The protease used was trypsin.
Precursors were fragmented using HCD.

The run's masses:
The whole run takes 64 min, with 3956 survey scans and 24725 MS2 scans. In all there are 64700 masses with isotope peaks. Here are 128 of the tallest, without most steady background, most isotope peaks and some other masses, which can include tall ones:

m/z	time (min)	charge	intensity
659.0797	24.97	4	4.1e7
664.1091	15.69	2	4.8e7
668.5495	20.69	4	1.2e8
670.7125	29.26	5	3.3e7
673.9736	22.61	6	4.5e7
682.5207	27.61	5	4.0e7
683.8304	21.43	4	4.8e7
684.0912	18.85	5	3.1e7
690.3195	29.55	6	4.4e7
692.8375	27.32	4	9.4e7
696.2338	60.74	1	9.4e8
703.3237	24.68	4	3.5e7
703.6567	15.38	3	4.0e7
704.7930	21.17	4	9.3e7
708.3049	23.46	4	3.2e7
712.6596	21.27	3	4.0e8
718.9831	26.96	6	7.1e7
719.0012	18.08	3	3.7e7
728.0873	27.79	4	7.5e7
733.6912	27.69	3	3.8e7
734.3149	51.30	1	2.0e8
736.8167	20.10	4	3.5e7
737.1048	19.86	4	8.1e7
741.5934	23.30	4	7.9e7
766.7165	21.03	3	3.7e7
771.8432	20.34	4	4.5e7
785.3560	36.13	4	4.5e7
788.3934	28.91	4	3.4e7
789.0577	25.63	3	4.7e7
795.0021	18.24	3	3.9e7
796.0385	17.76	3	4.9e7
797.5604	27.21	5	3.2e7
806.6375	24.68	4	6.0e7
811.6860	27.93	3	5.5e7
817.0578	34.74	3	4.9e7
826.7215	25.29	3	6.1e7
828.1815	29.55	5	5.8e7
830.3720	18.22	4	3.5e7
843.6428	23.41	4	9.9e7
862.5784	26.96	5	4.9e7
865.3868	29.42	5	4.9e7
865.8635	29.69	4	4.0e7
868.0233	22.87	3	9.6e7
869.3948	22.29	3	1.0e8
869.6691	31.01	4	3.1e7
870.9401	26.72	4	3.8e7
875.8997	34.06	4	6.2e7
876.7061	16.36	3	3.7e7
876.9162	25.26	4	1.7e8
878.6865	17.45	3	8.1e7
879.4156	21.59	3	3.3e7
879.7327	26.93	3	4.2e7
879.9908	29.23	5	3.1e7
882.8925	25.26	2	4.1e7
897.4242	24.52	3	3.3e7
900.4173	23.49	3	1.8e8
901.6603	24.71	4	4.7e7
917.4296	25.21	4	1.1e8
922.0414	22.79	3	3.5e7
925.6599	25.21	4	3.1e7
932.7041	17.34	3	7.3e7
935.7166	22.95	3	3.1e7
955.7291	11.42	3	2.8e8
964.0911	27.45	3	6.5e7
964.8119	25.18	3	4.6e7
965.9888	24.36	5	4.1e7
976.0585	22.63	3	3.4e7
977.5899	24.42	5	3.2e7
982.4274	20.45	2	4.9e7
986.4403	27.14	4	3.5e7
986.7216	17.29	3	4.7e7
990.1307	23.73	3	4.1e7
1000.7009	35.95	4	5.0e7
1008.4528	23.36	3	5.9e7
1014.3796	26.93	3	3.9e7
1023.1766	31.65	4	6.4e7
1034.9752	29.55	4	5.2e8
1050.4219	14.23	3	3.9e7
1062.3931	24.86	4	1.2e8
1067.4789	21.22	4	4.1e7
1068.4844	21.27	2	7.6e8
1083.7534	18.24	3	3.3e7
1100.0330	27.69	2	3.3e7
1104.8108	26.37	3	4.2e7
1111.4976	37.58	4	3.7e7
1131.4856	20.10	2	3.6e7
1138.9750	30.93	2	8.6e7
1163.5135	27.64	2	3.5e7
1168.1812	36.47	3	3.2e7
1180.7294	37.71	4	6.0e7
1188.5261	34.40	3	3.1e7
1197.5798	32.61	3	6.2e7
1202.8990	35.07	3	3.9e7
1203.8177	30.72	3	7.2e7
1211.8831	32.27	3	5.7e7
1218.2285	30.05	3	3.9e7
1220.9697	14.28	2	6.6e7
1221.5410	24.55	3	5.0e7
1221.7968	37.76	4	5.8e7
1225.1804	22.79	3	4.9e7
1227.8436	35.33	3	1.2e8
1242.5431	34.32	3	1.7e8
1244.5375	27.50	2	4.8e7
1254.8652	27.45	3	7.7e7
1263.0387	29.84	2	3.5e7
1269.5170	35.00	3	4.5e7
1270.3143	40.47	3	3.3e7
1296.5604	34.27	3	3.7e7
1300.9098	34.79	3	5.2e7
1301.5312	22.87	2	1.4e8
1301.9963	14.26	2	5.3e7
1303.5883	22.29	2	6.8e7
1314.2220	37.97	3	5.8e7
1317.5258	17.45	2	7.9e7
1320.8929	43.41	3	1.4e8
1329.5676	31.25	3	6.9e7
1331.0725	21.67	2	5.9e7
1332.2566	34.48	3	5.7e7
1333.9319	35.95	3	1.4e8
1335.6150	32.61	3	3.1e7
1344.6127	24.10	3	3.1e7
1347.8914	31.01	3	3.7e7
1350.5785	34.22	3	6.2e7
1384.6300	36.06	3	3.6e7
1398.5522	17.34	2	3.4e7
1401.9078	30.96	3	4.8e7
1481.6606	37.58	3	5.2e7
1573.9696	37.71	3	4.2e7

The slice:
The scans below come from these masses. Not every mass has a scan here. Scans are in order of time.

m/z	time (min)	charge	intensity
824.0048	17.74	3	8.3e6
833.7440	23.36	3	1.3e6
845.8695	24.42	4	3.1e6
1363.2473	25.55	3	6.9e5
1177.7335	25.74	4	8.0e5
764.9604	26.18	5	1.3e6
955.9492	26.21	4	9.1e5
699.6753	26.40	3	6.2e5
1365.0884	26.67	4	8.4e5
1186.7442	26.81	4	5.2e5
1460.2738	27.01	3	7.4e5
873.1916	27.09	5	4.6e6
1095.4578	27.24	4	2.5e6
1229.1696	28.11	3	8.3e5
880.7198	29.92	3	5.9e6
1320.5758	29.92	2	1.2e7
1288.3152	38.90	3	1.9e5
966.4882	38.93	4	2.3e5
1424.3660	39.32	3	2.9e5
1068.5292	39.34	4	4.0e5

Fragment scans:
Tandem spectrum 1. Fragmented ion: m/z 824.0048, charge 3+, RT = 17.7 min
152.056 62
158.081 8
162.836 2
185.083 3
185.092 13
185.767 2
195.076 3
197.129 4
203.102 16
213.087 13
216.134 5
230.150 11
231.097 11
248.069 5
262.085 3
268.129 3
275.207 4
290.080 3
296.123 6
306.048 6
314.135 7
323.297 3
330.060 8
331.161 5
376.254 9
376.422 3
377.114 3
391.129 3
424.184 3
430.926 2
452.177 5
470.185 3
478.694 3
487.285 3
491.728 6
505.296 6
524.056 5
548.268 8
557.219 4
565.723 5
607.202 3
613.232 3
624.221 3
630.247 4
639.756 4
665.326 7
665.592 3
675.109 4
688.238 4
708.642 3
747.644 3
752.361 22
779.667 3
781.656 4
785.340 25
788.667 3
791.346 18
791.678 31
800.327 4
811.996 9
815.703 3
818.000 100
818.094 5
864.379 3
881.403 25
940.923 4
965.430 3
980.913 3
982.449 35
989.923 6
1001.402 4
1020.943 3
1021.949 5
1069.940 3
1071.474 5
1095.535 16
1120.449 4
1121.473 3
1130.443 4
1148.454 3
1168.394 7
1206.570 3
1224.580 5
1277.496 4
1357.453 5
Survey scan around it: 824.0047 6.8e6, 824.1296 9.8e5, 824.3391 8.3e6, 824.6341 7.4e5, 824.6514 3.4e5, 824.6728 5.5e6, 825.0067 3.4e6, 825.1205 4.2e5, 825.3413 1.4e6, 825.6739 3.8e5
Assignment: ETTC[Carbamidomethyl]S[Phospho]KESNEELTESC[Carbamidomethyl]ETKK (55%); ETTC[Carbamidomethyl]SKES[Phospho]NEELTESC[Carbamidomethyl]ETKK (40%)
Too few site-determining ions to place the modification firmly.
Peaks accounted for (top candidate): 818.00 is p-H2O(3+), 982.45 is y8, 791.68 is p-H3PO4(3+) iso1, 881.40 is y7, 752.36 is y6, 791.35 is p-H3PO4(3+), 203.10 is a2, 1095.54 is y9, 213.09 is b2-H2O, 230.15 is int. TK, 231.10 is b2, 376.25 is y3, 548.27 is y9(2+), 314.14 is b3-H2O, 665.33 is y5, 505.30 is y4, 989.92 is y16(2+), 491.73 is y8(2+), 248.07 is int. SC[Carbamidomethyl], 1224.58 is y10, 1357.45 is b11-H2O, 1071.47 is y18-H3PO4(2+), 1120.45 is y18(2+), 275.21 is y2, 1277.50 is b11-H3PO4, 688.24 is b11(2+), 940.92 is y16-H3PO4(2+), 1069.94 is y17(2+), 290.08 is int. C[Carbamidomethyl]E, 1020.94 is y17-H3PO4(2+), 262.09 is int. TC[Carbamidomethyl], 965.43 is y8-NH3, 377.11 is int. ESC[Carbamidomethyl], 1148.45 is b10-H3PO4, 487.29 is y4-H2O, 391.13 is int. C[Carbamidomethyl]ET, 864.38 is y7-NH3, 1206.57 is y10-H2O, 980.91 is y16-H2O(2+)

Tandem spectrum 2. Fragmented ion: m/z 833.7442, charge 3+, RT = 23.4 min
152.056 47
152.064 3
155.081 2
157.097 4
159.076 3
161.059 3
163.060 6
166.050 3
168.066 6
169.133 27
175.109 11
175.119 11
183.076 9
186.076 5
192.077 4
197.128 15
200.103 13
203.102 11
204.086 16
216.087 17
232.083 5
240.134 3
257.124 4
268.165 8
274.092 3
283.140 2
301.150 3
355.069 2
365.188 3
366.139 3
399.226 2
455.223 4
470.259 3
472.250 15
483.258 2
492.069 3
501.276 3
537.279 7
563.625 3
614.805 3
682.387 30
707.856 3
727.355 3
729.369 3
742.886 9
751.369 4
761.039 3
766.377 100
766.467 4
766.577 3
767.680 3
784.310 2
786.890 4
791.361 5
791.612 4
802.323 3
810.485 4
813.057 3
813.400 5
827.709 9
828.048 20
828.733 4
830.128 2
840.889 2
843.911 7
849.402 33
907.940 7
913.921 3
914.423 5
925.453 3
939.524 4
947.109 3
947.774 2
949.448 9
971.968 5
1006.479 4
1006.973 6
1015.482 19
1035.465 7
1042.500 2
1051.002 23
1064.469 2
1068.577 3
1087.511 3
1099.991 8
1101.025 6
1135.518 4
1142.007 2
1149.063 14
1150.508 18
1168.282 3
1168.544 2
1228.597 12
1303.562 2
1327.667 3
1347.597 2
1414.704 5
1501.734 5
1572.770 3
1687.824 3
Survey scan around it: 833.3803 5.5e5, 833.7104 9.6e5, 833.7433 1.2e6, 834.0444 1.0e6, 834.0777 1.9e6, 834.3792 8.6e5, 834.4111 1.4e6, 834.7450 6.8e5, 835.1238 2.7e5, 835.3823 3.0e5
Assignment: TTPVASQQNASSVC[Carbamidomethyl]EEKPIPAER (99%)
Peaks accounted for: 766.38 is y21(3+), 682.39 is y6, 1051.00 is y19(2+), 1015.48 is y18(2+), 472.25 is y4, 1149.06 is y21(2+), 1228.60 is y10, 203.10 is b2, 175.11 is a2, 175.12 is y1, 268.17 is int. PVA, 907.94 is y16(2+), 843.91 is y15(2+), 1006.97 is y18-NH3(2+), 1501.73 is y13, 1414.70 is y12, 971.97 is y17(2+), 751.37 is y13(2+), 939.52 is y8, 810.49 is y7, 786.89 is y14(2+), 1006.48 is y18-H2O(2+), 455.22 is y4-NH3, 1572.77 is y14, 614.81 is y10(2+), 1327.67 is y11, 707.86 is y12(2+), 1068.58 is y9, 470.26 is b5, 399.23 is b4, 483.26 is int. PVASQ, 1042.50 is y19-NH3(2+)

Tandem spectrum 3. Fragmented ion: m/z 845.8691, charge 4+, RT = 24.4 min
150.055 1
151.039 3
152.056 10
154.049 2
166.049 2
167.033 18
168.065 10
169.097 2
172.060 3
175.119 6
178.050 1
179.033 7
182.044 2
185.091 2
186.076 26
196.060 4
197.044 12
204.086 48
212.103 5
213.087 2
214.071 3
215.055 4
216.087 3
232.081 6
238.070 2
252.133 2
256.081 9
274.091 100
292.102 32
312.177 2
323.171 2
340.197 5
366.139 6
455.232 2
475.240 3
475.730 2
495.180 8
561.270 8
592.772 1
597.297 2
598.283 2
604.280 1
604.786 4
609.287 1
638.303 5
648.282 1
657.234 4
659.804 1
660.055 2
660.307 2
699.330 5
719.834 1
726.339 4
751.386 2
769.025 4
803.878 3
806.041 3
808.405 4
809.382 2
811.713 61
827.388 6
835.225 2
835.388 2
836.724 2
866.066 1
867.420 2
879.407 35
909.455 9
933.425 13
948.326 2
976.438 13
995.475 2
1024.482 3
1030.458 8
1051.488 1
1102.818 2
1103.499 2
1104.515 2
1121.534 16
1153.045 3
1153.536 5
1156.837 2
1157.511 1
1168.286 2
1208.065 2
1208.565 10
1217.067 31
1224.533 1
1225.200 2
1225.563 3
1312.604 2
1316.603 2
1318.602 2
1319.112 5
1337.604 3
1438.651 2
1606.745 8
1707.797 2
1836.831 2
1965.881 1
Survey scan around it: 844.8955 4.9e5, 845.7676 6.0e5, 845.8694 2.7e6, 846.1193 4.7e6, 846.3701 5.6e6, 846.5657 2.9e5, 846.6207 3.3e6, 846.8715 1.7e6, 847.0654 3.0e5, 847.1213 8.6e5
Assignment: GAPNKEETPATESPDTGLYYHR and O-linked sugar of composition HexNAc1Hex1NeuAc2 (+947.323 Da), position not fixed by the fragments (90%)
Peaks accounted for: 274.09 is oxonium NeuAc-H2O, 811.71 is Y0(3+), 204.09 is oxonium HexNAc, 879.41 is Y1(3+), 292.10 is oxonium NeuAc, 1217.07 is Y0(2+), 186.08 is oxonium HexNAc-H2O, 1121.53 is y9, 168.07 is oxonium HexNAc-2H2O, 1208.57 is y10, 909.46 is y7, 561.27 is y9(2+), 1606.75 is y14, 175.12 is y1, 827.39 is b8, 366.14 is oxonium HexHexNAc, 340.20 is int. PNK, 1153.54 is y20(2+) iso1, 699.33 is int. PNKEET, 638.30 is y4, 212.10 is int. PN, 1319.11 is Y1(2+) iso1, 808.41 is y6, 769.03 is y20(3+), 604.79 is y10(2+), 726.34 is b7, 657.23 is oxonium HexHexNAcNeuAc, 1024.48 is y8, 475.24 is y3, 1153.05 is y20(2+), 803.88 is y14(2+), 1225.56 is b12, 1337.60 is y11, 312.18 is y2, 995.48 is b10, 1318.60 is Y1(2+), 598.28 is int. PNKEE, 809.38 is b8-H2O, 455.23 is y7(2+), 213.09 is int. PD, 169.10 is int. AP, 1104.52 is y19(2+), 1438.65 is y12, 597.30 is b6, 1707.80 is y15, 751.39 is y5, 660.31 is y11-H2O(2+), 1836.83 is y16, 185.09 is int. SP, 660.06 is Y1(4+) iso1, 1312.60 is b13, 719.83 is y12(2+), 604.28 is b12-H2O(2+), 659.80 is Y1(4+), 1965.88 is y17

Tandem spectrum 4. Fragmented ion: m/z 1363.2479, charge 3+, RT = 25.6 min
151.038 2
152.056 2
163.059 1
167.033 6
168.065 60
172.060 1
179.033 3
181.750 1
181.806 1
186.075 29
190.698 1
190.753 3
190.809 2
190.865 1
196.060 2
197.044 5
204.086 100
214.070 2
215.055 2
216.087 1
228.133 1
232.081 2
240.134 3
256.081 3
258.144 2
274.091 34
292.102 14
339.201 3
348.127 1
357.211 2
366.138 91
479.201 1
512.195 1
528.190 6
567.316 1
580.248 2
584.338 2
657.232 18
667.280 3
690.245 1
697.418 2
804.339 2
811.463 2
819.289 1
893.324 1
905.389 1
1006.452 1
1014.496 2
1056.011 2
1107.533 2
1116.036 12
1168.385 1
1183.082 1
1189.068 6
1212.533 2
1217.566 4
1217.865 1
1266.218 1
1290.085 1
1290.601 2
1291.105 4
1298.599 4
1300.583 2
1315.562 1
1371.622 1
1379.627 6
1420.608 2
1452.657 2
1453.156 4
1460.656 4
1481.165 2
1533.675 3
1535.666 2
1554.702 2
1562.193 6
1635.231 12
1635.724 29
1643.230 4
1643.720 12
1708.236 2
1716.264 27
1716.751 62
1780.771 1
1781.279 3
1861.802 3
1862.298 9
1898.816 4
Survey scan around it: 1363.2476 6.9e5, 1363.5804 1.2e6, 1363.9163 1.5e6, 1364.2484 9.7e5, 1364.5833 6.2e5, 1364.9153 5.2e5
Assignment: VASVININPN[Glycan:HexNAc4Hex5Fuc1NeuAc1]TTHSTGSC[Carbamidomethyl]R (90%)
Peaks accounted for: 204.09 is oxonium HexNAc, 366.14 is oxonium HexHexNAc, 168.07 is oxonium HexNAc-2H2O, 274.09 is oxonium NeuAc-H2O, 186.08 is oxonium HexNAc-H2O, 657.23 is oxonium HexHexNAcNeuAc, 292.10 is oxonium NeuAc, 1116.04 is Y1(2+), 1189.07 is Y1+Fuc(2+), 1379.63 is Y4(2+), 528.19 is oxonium Hex2HexNAc, 1217.57 is Y2(2+), 1291.11 is Y2+Fuc(2+) iso1, 1298.60 is Y3(2+), 1460.66 is Y5(2+), 339.20 is b4-H2O, 667.28 is y6, 240.13 is b3-H2O, 804.34 is y7, 697.42 is b7, 258.14 is b3, 1290.60 is Y2+Fuc(2+), 1014.50 is Y0(2+), 584.34 is b6, 811.46 is b8, 357.21 is b4, 580.25 is y5, 228.13 is int. IN, 512.20 is oxonium HexHexNAcFuc, 905.39 is y8, 479.20 is y4, 567.32 is b6-NH3

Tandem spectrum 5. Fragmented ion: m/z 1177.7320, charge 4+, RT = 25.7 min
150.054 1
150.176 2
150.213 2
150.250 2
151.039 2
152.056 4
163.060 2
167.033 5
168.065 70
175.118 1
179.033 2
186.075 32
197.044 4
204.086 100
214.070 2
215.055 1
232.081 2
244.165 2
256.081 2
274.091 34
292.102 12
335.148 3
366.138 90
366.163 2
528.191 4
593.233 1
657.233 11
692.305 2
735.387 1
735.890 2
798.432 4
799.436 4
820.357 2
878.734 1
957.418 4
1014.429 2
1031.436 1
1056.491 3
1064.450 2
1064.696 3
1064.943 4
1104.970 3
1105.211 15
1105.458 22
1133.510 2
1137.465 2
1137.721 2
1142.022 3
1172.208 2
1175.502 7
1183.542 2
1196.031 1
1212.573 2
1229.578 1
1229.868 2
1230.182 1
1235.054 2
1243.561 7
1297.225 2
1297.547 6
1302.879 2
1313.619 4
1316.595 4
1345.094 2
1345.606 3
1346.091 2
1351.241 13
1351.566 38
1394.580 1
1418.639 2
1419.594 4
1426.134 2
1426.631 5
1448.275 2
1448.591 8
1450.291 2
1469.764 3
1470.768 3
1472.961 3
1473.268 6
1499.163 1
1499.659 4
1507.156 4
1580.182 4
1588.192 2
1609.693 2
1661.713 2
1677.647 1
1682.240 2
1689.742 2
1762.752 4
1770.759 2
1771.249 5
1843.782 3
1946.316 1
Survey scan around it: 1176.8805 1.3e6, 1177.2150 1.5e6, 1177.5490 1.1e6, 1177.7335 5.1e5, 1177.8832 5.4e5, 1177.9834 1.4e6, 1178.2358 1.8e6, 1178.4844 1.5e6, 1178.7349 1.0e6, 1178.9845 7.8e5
Assignment: WPAEKEN[Glycan:HexNAc5Hex6Fuc1NeuAc1]DTGVVHQVEEC[Carbamidomethyl]R (90%)
Peaks accounted for: 204.09 is oxonium HexNAc, 366.14 is oxonium HexHexNAc, 168.07 is oxonium HexNAc-2H2O, 274.09 is oxonium NeuAc-H2O, 186.08 is oxonium HexNAc-H2O, 292.10 is oxonium NeuAc, 657.23 is oxonium HexHexNAcNeuAc, 1243.56 is Y1(2+), 1426.63 is Y3(2+) iso1, 1313.62 is y11, 528.19 is oxonium Hex2HexNAc, 957.42 is y7, 1316.60 is Y1+Fuc(2+), 1507.16 is Y4(2+), 1142.02 is Y0(2+), 1345.61 is Y2(2+) iso1, 335.15 is y2, 1056.49 is y8, 1426.13 is Y3(2+), 820.36 is y6, 1588.19 is Y5(2+), 1212.57 is y10, 1345.09 is Y2(2+), 692.31 is y5, 593.23 is y4, 175.12 is y1

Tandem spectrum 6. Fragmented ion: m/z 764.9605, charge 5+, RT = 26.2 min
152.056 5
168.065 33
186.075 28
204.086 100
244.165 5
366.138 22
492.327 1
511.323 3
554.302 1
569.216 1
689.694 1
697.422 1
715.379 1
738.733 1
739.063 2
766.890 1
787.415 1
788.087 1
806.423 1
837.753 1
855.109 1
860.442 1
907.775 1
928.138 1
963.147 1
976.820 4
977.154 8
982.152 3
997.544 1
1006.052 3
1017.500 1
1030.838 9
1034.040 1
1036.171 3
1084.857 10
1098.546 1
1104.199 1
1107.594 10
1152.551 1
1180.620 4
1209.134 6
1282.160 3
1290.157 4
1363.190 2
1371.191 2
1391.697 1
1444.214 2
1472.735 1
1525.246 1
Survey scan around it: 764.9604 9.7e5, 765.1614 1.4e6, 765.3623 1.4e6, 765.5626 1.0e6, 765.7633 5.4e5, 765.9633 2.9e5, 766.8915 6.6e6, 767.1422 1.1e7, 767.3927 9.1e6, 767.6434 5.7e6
Assignment: KLHINHNN[Glycan:HexNAc5Hex4Fuc1]LTESVGPLPK (90%)
Peaks accounted for: 204.09 is oxonium HexNAc, 168.07 is oxonium HexNAc-2H2O, 186.08 is oxonium HexNAc-H2O, 366.14 is oxonium HexHexNAc, 1107.59 is Y1(2+), 1209.13 is Y2(2+), 244.17 is y2, 1180.62 is Y1+Fuc(2+), 1290.16 is Y3(2+), 1282.16 is Y2+Fuc(2+), 511.32 is y5, 1006.05 is Y0(2+), 739.06 is Y1(3+) iso1, 1371.19 is Y4(2+), 738.73 is Y1(3+), 697.42 is y7, 855.11 is Y2+Fuc(3+), 787.42 is Y1+Fuc(3+), 554.30 is Y1(4+), 492.33 is b4, 806.42 is Y2(3+), 860.44 is Y3(3+)

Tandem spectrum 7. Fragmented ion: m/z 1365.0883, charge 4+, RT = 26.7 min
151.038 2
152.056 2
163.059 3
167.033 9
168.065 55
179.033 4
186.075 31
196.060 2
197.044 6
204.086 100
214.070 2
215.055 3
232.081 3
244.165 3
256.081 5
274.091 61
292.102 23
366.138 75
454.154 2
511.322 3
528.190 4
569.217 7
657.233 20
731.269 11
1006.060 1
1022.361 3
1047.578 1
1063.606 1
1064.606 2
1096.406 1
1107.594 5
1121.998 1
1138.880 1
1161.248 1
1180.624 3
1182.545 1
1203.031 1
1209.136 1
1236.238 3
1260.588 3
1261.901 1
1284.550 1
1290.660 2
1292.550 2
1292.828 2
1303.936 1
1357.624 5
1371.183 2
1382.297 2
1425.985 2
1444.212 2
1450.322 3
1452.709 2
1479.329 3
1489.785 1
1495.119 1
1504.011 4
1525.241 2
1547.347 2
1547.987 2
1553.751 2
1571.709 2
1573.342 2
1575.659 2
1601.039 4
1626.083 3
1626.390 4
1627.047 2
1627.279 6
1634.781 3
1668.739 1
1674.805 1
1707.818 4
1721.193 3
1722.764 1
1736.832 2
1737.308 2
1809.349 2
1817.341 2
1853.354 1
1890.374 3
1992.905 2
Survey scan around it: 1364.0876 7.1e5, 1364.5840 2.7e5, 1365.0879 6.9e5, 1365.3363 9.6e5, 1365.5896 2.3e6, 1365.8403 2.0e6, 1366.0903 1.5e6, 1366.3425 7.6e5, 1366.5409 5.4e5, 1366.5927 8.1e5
Assignment: unassigned

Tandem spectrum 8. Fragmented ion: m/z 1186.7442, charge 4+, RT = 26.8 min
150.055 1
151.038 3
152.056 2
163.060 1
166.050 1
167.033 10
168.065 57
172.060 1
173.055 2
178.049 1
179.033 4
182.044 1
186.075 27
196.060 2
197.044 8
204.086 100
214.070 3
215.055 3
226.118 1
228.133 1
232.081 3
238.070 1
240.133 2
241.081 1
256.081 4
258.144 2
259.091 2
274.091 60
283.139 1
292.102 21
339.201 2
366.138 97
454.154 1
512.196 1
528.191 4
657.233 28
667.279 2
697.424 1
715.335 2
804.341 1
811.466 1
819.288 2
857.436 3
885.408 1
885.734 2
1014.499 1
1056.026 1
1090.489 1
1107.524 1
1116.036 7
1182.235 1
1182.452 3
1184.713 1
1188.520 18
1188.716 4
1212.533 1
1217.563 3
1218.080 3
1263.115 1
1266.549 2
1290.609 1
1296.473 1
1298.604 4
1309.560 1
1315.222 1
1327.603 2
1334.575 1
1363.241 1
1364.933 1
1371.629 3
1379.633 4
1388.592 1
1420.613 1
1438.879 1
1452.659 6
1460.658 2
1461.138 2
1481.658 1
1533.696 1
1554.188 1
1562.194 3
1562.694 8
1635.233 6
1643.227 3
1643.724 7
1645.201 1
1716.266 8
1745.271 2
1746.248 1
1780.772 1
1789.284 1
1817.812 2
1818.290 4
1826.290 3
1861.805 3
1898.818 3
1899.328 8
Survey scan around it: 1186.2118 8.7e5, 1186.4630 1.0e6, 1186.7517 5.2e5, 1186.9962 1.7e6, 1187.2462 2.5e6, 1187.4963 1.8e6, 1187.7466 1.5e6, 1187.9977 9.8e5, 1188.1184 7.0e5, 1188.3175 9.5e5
Assignment: VASVININPN[Glycan:HexNAc5Hex6Fuc1NeuAc2]TTHSTGSC[Carbamidomethyl]R (90%)
Peaks accounted for: 204.09 is oxonium HexNAc, 366.14 is oxonium HexHexNAc, 274.09 is oxonium NeuAc-H2O, 168.07 is oxonium HexNAc-2H2O, 657.23 is oxonium HexHexNAcNeuAc, 186.08 is oxonium HexNAc-H2O, 292.10 is oxonium NeuAc, 1116.04 is Y1(2+), 528.19 is oxonium Hex2HexNAc, 1379.63 is Y4(2+), 1298.60 is Y3(2+), 240.13 is b3-H2O, 339.20 is b4-H2O, 667.28 is y6, 1460.66 is Y5(2+), 258.14 is b3, 1014.50 is Y0(2+), 804.34 is y7, 512.20 is oxonium HexHexNAcFuc, 228.13 is int. IN, 1290.61 is Y2+Fuc(2+), 811.47 is b8, 697.42 is b7

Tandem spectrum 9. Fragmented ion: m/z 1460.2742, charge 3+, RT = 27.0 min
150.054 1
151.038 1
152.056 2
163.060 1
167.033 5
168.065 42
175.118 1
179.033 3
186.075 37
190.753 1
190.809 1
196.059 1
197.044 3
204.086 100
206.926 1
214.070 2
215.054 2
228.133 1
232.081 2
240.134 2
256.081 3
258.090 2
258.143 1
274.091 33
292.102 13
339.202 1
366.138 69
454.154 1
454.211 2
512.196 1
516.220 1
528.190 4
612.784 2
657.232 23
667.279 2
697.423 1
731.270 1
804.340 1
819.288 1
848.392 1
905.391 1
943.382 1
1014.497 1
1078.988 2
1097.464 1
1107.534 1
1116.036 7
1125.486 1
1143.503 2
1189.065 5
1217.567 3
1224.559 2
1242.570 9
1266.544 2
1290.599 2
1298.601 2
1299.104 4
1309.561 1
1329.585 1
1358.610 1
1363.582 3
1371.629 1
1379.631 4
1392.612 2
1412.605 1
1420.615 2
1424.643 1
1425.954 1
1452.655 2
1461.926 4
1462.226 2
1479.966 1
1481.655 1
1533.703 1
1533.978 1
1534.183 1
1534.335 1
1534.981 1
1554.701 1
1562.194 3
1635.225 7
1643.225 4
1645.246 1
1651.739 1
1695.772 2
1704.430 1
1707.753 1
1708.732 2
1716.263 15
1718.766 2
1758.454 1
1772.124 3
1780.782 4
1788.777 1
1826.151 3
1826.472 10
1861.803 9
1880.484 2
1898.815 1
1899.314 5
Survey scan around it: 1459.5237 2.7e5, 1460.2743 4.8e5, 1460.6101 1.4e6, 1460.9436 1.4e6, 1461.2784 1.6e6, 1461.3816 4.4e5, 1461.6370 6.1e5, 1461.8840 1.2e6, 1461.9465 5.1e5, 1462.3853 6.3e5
Assignment: VASVININPN[Glycan:HexNAc4Hex5Fuc1NeuAc2]TTHSTGSC[Carbamidomethyl]R (90%)
Peaks accounted for: 204.09 is oxonium HexNAc, 366.14 is oxonium HexHexNAc, 168.07 is oxonium HexNAc-2H2O, 186.08 is oxonium HexNAc-H2O, 274.09 is oxonium NeuAc-H2O, 657.23 is oxonium HexHexNAcNeuAc, 292.10 is oxonium NeuAc, 1116.04 is Y1(2+), 1189.07 is Y1+Fuc(2+), 1379.63 is Y4(2+), 528.19 is oxonium Hex2HexNAc, 1299.10 is Y3(2+) iso1, 1217.57 is Y2(2+), 1298.60 is Y3(2+), 240.13 is b3-H2O, 1290.60 is Y2+Fuc(2+), 667.28 is y6, 804.34 is y7, 258.14 is b3, 512.20 is oxonium HexHexNAcFuc, 339.20 is b4-H2O, 228.13 is int. IN, 905.39 is y8, 1014.50 is Y0(2+), 697.42 is b7, 175.12 is y1

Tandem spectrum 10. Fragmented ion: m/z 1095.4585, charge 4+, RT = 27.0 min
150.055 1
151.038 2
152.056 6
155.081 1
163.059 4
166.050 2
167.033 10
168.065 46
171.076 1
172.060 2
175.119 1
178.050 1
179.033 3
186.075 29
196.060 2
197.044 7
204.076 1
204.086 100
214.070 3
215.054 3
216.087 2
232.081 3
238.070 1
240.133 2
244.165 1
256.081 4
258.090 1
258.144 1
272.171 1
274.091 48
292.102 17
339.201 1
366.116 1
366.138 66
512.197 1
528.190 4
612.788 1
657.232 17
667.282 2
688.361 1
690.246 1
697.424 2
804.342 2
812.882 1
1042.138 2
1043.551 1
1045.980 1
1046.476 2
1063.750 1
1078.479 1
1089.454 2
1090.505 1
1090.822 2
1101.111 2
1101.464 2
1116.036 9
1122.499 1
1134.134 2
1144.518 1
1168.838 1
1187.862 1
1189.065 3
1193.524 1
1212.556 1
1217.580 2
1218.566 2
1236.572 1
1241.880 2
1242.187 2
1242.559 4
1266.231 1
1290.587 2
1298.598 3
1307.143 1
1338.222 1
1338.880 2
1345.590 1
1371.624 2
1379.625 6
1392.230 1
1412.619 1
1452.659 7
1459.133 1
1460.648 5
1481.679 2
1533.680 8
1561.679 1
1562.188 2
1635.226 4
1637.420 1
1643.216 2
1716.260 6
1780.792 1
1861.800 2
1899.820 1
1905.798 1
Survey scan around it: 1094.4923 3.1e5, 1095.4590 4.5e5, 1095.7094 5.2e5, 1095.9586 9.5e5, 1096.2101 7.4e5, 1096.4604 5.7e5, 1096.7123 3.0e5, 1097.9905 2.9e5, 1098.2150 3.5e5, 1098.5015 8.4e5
Assignment: VASVININPN[Glycan:HexNAc4Hex5Fuc1NeuAc2]TTHSTGSC[Carbamidomethyl]R (90%)
Peaks accounted for: 204.09 is oxonium HexNAc, 366.14 is oxonium HexHexNAc, 274.09 is oxonium NeuAc-H2O, 168.07 is oxonium HexNAc-2H2O, 186.08 is oxonium HexNAc-H2O, 292.10 is oxonium NeuAc, 657.23 is oxonium HexHexNAcNeuAc, 1116.04 is Y1(2+), 1379.63 is Y4(2+), 1460.65 is Y5(2+), 528.19 is oxonium Hex2HexNAc, 1298.60 is Y3(2+), 1189.07 is Y1+Fuc(2+), 1217.58 is Y2(2+), 240.13 is b3-H2O, 667.28 is y6, 697.42 is b7, 804.34 is y7, 512.20 is oxonium HexHexNAcFuc, 339.20 is b4-H2O, 258.14 is b3, 175.12 is y1

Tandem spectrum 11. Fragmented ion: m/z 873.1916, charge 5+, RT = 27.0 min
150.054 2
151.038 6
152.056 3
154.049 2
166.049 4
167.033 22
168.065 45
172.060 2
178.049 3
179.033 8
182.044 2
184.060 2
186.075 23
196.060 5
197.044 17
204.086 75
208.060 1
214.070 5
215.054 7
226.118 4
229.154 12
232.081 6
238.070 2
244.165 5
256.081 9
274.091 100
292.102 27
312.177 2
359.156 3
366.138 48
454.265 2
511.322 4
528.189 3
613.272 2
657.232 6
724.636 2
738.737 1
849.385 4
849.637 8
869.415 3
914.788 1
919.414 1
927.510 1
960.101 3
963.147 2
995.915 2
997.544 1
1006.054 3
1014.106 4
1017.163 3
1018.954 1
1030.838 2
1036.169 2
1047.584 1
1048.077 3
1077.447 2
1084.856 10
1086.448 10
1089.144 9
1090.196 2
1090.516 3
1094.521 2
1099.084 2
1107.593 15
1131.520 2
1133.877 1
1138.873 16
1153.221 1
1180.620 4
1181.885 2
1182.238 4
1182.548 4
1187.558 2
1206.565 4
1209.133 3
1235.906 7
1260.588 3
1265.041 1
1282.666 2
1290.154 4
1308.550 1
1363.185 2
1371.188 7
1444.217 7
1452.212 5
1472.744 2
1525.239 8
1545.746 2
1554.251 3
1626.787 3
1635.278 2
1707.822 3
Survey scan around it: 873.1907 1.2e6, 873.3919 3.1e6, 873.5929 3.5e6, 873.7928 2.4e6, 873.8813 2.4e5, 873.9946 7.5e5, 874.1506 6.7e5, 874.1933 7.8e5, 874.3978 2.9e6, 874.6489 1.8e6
Assignment: no reliable match

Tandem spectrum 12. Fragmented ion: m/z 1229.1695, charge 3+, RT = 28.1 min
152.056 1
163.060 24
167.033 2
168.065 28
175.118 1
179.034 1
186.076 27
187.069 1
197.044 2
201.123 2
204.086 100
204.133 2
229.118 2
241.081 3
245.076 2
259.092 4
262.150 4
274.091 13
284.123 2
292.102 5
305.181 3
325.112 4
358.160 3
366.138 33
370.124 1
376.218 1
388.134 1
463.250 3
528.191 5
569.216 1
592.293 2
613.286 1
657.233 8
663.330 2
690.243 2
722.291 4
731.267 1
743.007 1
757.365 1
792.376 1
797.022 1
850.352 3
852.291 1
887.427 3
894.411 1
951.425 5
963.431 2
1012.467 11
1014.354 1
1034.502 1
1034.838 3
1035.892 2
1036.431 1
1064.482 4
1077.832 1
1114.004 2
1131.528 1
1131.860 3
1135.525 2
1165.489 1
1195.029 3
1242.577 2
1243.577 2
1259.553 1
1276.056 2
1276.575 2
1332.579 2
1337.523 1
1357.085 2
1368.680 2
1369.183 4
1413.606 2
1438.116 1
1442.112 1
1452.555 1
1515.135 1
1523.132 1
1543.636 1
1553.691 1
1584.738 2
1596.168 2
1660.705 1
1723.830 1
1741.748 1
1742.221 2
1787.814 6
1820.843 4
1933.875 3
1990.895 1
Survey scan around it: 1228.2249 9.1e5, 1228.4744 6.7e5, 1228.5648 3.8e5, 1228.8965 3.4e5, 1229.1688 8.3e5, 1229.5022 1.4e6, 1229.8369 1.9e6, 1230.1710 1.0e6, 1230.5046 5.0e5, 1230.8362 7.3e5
Assignment: DLEITNATLQSEEDSR carrying about 1865 Da of N-glycan of unsettled composition (90%)
Peaks accounted for: 204.09 is oxonium HexNAc, 366.14 is oxonium HexHexNAc, 168.07 is oxonium HexNAc-2H2O, 186.08 is oxonium HexNAc-H2O, 1012.47 is Y1(2+), 528.19 is oxonium Hex2HexNAc, 262.15 is y2, 1820.84 is Y0, 259.09 is int. EE, 1064.48 is y9, 722.29 is y6, 241.08 is int. EE-H2O, 850.35 is y7, 358.16 is b3, 1195.03 is Y3(2+), 963.43 is y8, 201.12 is a2, 1276.06 is Y4(2+), 1114.00 is Y2(2+), 1135.53 is y10, 1357.09 is Y5(2+), 229.12 is b2, 245.08 is int. ED, 797.02 is Y3(3+), 757.37 is b7, 175.12 is y1, 743.01 is Y2(3+)

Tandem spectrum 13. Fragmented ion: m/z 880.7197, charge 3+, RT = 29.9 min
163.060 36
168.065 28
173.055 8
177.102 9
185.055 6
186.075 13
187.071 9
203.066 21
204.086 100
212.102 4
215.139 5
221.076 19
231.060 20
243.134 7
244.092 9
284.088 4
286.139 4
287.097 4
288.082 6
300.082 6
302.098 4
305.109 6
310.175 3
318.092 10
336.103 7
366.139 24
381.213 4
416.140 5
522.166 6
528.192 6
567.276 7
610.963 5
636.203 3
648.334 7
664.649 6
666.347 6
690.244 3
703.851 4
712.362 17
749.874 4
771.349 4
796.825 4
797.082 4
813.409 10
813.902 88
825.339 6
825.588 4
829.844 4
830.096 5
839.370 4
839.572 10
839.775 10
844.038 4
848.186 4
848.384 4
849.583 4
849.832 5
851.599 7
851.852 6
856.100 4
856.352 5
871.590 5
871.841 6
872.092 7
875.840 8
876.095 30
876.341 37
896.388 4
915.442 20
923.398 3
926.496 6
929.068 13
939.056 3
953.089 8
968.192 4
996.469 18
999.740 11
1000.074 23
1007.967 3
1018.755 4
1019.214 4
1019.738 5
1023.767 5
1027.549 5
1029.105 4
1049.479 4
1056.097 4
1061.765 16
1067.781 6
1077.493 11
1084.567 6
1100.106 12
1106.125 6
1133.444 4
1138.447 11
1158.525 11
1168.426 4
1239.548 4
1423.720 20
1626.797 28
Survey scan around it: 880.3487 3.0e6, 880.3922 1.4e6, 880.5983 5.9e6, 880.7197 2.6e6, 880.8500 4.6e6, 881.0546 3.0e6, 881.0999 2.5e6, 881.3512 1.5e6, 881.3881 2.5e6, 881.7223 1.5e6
Assignment: AGPN[Glycan:HexNAc2Hex5]GTLFVADAYK (90%)
Peaks accounted for: 204.09 is oxonium HexNAc, 813.90 is Y1(2+), 168.07 is oxonium HexNAc-2H2O, 1626.80 is Y1, 366.14 is oxonium HexHexNAc, 915.44 is Y2(2+), 1423.72 is Y0, 996.47 is Y3(2+), 712.36 is Y0(2+), 186.08 is oxonium HexNAc-H2O, 1077.49 is Y4(2+), 1158.53 is Y5(2+), 813.41 is y7, 187.07 is int. AD, 567.28 is y5, 648.33 is y12(2+), 1084.57 is y10, 926.50 is y8, 664.65 is Y3(3+), 528.19 is oxonium Hex2HexNAc, 666.35 is y6, 215.14 is int. TL, 1027.55 is y9, 381.21 is y3, 286.14 is int. VAD, 212.10 is int. PN, 310.18 is y2

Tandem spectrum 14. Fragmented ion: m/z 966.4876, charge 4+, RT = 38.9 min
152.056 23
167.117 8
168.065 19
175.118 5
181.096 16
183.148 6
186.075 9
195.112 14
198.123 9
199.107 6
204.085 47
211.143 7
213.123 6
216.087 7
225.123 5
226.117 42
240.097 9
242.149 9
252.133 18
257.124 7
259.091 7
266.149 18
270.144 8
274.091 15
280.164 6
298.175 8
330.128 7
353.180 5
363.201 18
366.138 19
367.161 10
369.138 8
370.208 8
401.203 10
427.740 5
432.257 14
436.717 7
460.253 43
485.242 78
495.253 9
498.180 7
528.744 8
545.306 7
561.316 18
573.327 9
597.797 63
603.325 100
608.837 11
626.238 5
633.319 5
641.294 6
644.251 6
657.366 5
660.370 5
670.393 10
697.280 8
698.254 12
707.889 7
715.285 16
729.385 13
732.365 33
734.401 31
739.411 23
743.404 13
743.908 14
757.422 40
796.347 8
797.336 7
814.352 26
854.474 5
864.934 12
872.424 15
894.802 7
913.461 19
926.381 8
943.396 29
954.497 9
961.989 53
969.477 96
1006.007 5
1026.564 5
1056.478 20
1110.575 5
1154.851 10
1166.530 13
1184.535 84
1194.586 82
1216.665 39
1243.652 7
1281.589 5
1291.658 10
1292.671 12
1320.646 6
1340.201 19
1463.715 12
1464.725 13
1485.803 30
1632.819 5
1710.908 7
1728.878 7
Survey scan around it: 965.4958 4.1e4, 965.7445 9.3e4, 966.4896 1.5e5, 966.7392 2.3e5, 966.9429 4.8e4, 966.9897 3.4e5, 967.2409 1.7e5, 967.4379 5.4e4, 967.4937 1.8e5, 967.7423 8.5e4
Assignment: QQEEEAVELQPPPPAPLSPPPPAPTAPQPPGDPLMSR (99%)
Peaks accounted for: 603.33 is y5, 969.48 is y9, 1184.54 is b10, 1194.59 is y11, 485.24 is y9(2+), 597.80 is y11(2+), 961.99 is y19(2+), 460.25 is int. PPPPA, 226.12 is int. QP, 732.37 is y14(2+), 943.40 is b8, 814.35 is b7, 1056.48 is b9, 913.46 is y18(2+), 1340.20 is y27(2+), 266.15 is int. PPA, 363.20 is int. PPPA, 252.13 is int. PPG, 181.10 is int. PT-H2O, 715.29 is b6, 872.42 is y8, 195.11 is int. PP, 1166.53 is b10-H2O, 1464.73 is y14 iso1, 698.25 is b6-NH3, 864.93 is y17(2+), 1463.72 is y14, 1291.66 is y26(2+), 367.16 is int. PPGD, 240.10 is b2-NH3, 495.25 is int. PTAPQ, 242.15 is int. LQ, 198.12 is int. QP-CO, 796.35 is b7-H2O, 369.14 is b3-NH3, 270.14 is int. APT, 298.18 is int. PLS, 697.28 is b6-H2O, 167.12 is int. PP-CO, 1728.88 is y17, 257.12 is b2, 436.72 is y8(2+), 498.18 is b4-NH3, 259.09 is int. EE, 330.13 is int. EEA, 211.14 is int. PL, 183.15 is int. PL-CO, 644.25 is b5, 199.11 is int. PT, 280.16 is int. PLS-H2O, 633.32 is y12(2+), 1110.58 is y22(2+), 1281.59 is b11, 626.24 is b5-H2O, 175.12 is y1

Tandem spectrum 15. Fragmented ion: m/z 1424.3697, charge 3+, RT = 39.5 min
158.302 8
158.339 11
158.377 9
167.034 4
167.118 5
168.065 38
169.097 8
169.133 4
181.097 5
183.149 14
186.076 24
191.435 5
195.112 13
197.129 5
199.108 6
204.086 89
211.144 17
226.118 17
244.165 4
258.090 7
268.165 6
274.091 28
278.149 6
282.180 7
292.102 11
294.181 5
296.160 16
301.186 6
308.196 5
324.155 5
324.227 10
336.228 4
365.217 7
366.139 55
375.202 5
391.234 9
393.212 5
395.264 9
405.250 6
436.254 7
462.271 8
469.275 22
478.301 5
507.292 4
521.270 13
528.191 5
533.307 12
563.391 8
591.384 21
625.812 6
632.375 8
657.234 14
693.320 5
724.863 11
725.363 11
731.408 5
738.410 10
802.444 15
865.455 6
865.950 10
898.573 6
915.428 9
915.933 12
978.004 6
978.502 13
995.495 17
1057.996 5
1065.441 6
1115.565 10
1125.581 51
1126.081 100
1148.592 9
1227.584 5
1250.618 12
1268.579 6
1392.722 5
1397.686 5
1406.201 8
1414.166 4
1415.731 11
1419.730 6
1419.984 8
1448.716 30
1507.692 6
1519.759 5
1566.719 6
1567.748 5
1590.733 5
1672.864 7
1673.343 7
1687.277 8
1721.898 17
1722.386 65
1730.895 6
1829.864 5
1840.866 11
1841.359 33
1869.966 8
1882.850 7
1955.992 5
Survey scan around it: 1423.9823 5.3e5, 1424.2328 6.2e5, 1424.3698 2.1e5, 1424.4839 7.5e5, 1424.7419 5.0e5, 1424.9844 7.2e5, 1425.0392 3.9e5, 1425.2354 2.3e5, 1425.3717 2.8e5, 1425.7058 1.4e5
Assignment: APVPLLPPLPPPPPEPESSEDPTSPPEPQDLSSSVC[Carbamidomethyl]KEEK (60%)
Peaks accounted for: 1841.36 is y34(2+) iso1, 591.38 is b6, 915.93 is y16(2+) iso1, 1840.87 is y34(2+), 915.43 is y16(2+), 169.10 is b2, 1687.28 is y31(2+), 563.39 is a6, 365.22 is b4, 268.17 is b3, 898.57 is b9, 1058.00 is y19(2+), 478.30 is b5, 1829.86 is y16, 693.32 is y5

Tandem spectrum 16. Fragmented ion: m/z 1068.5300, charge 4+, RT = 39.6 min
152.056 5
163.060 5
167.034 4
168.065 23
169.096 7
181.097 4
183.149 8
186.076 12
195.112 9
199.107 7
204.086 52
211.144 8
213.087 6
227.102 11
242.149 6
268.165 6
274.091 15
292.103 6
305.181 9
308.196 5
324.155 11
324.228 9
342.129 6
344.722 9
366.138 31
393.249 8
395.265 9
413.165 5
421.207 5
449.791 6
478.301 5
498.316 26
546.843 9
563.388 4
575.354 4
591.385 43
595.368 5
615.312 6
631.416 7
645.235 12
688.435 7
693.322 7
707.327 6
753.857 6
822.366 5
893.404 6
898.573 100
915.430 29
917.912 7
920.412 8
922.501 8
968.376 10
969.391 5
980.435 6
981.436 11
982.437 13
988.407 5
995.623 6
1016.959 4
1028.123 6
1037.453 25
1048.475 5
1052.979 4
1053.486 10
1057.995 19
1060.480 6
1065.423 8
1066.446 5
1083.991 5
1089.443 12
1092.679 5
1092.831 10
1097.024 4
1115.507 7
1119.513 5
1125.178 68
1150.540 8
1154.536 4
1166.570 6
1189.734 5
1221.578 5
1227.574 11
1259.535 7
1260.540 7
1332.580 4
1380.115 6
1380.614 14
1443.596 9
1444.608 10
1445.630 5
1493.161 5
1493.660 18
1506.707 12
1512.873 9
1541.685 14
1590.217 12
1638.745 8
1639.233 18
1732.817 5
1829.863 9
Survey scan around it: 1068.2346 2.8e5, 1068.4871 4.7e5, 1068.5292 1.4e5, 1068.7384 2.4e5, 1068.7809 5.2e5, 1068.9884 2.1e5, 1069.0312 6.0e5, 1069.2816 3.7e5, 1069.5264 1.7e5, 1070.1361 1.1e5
Assignment: APVPLLPPLPPPPPEPESSEDPTSPPEPQDLSSSVC[Carbamidomethyl]KEEK (85%); PAVPLLPPLPPPPPEPESSEDPTSPPEPQDLSSSVC[Carbamidomethyl]KEEK (15%)
The peaks leave doubt about the order of one residue pair.
Peaks accounted for (top candidate): 898.57 is b9, 1125.18 is y31(3+), 591.39 is b6, 915.43 is y16(2+), 1058.00 is y19(2+), 1639.23 is y30(2+) iso1, 1380.61 is y25(2+) iso1, 1541.69 is y28(2+), 645.24 is int. PESSED, 1590.22 is y29(2+), 1506.71 is y13, 324.16 is int. PPE, 1227.57 is y34(3+), 227.10 is int. PE, 1092.83 is y30(3+), 1053.49 is y9, 1829.86 is y16, 324.23 is int. PLL, 1512.87 is b15, 195.11 is int. PP, 211.14 is int. PL, 920.41 is y25(3+), 1638.75 is y30(2+), 183.15 is int. PL-CO, 631.42 is int. PLLPPL, 688.44 is b7, 693.32 is y5, 199.11 is int. PT, 169.10 is b2, 1115.51 is y20(2+), 1380.12 is y25(2+), 995.62 is b10, 1060.48 is y29(3+), 342.13 is int. EDP, 1028.12 is y28(3+), 213.09 is int. DP, 268.17 is b3, 753.86 is y13(2+), 615.31 is int. PPPPPE, 1166.57 is y10, 1732.82 is y15, 421.21 is int. PPPE, 1493.16 is y27(2+), 1189.73 is b12, 308.20 is int. LPP, 1092.68 is b11, 478.30 is b5, 563.39 is a6, 181.10 is int. PT-H2O

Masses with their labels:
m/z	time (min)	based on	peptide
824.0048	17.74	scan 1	ETTC[Carbamidomethyl]S[Phospho]KESNEELTESC[Carbamidomethyl]ETKK (site uncertain)
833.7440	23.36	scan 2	TTPVASQQNASSVC[Carbamidomethyl]EEKPIPAER
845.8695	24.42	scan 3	GAPNKEETPATESPDTGLYYHR + O-linked sugar of composition HexNAc1Hex1NeuAc2 (+947.323 Da) (site open)
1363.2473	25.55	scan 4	VASVININPN[Glycan:HexNAc4Hex5Fuc1NeuAc1]TTHSTGSC[Carbamidomethyl]R
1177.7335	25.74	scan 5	WPAEKEN[Glycan:HexNAc5Hex6Fuc1NeuAc1]DTGVVHQVEEC[Carbamidomethyl]R
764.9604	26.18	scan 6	KLHINHNN[Glycan:HexNAc5Hex4Fuc1]LTESVGPLPK
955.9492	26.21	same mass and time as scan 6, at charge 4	KLHINHNN[Glycan:HexNAc5Hex4Fuc1]LTESVGPLPK
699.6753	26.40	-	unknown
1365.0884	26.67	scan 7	unknown
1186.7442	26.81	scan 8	VASVININPN[Glycan:HexNAc5Hex6Fuc1NeuAc2]TTHSTGSC[Carbamidomethyl]R
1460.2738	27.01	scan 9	VASVININPN[Glycan:HexNAc4Hex5Fuc1NeuAc2]TTHSTGSC[Carbamidomethyl]R
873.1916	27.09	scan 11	unknown
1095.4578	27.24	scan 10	VASVININPN[Glycan:HexNAc4Hex5Fuc1NeuAc2]TTHSTGSC[Carbamidomethyl]R
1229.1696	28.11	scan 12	DLEITNATLQSEEDSR, glycosylated (about 1865 Da of glycan, composition uncertain)
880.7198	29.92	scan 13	AGPN[Glycan:HexNAc2Hex5]GTLFVADAYK
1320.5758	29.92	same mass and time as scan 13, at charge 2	AGPN[Glycan:HexNAc2Hex5]GTLFVADAYK
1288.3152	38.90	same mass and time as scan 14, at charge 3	QQEEEAVELQPPPPAPLSPPPPAPTAPQPPGDPLMSR
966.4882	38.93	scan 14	QQEEEAVELQPPPPAPLSPPPPAPTAPQPPGDPLMSR
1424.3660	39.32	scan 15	APVPLLPPLPPPPPEPESSEDPTSPPEPQDLSSSVC[Carbamidomethyl]KEEK (uncertain)
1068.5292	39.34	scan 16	APVPLLPPLPPPPPEPESSEDPTSPPEPQDLSSSVC[Carbamidomethyl]KEEK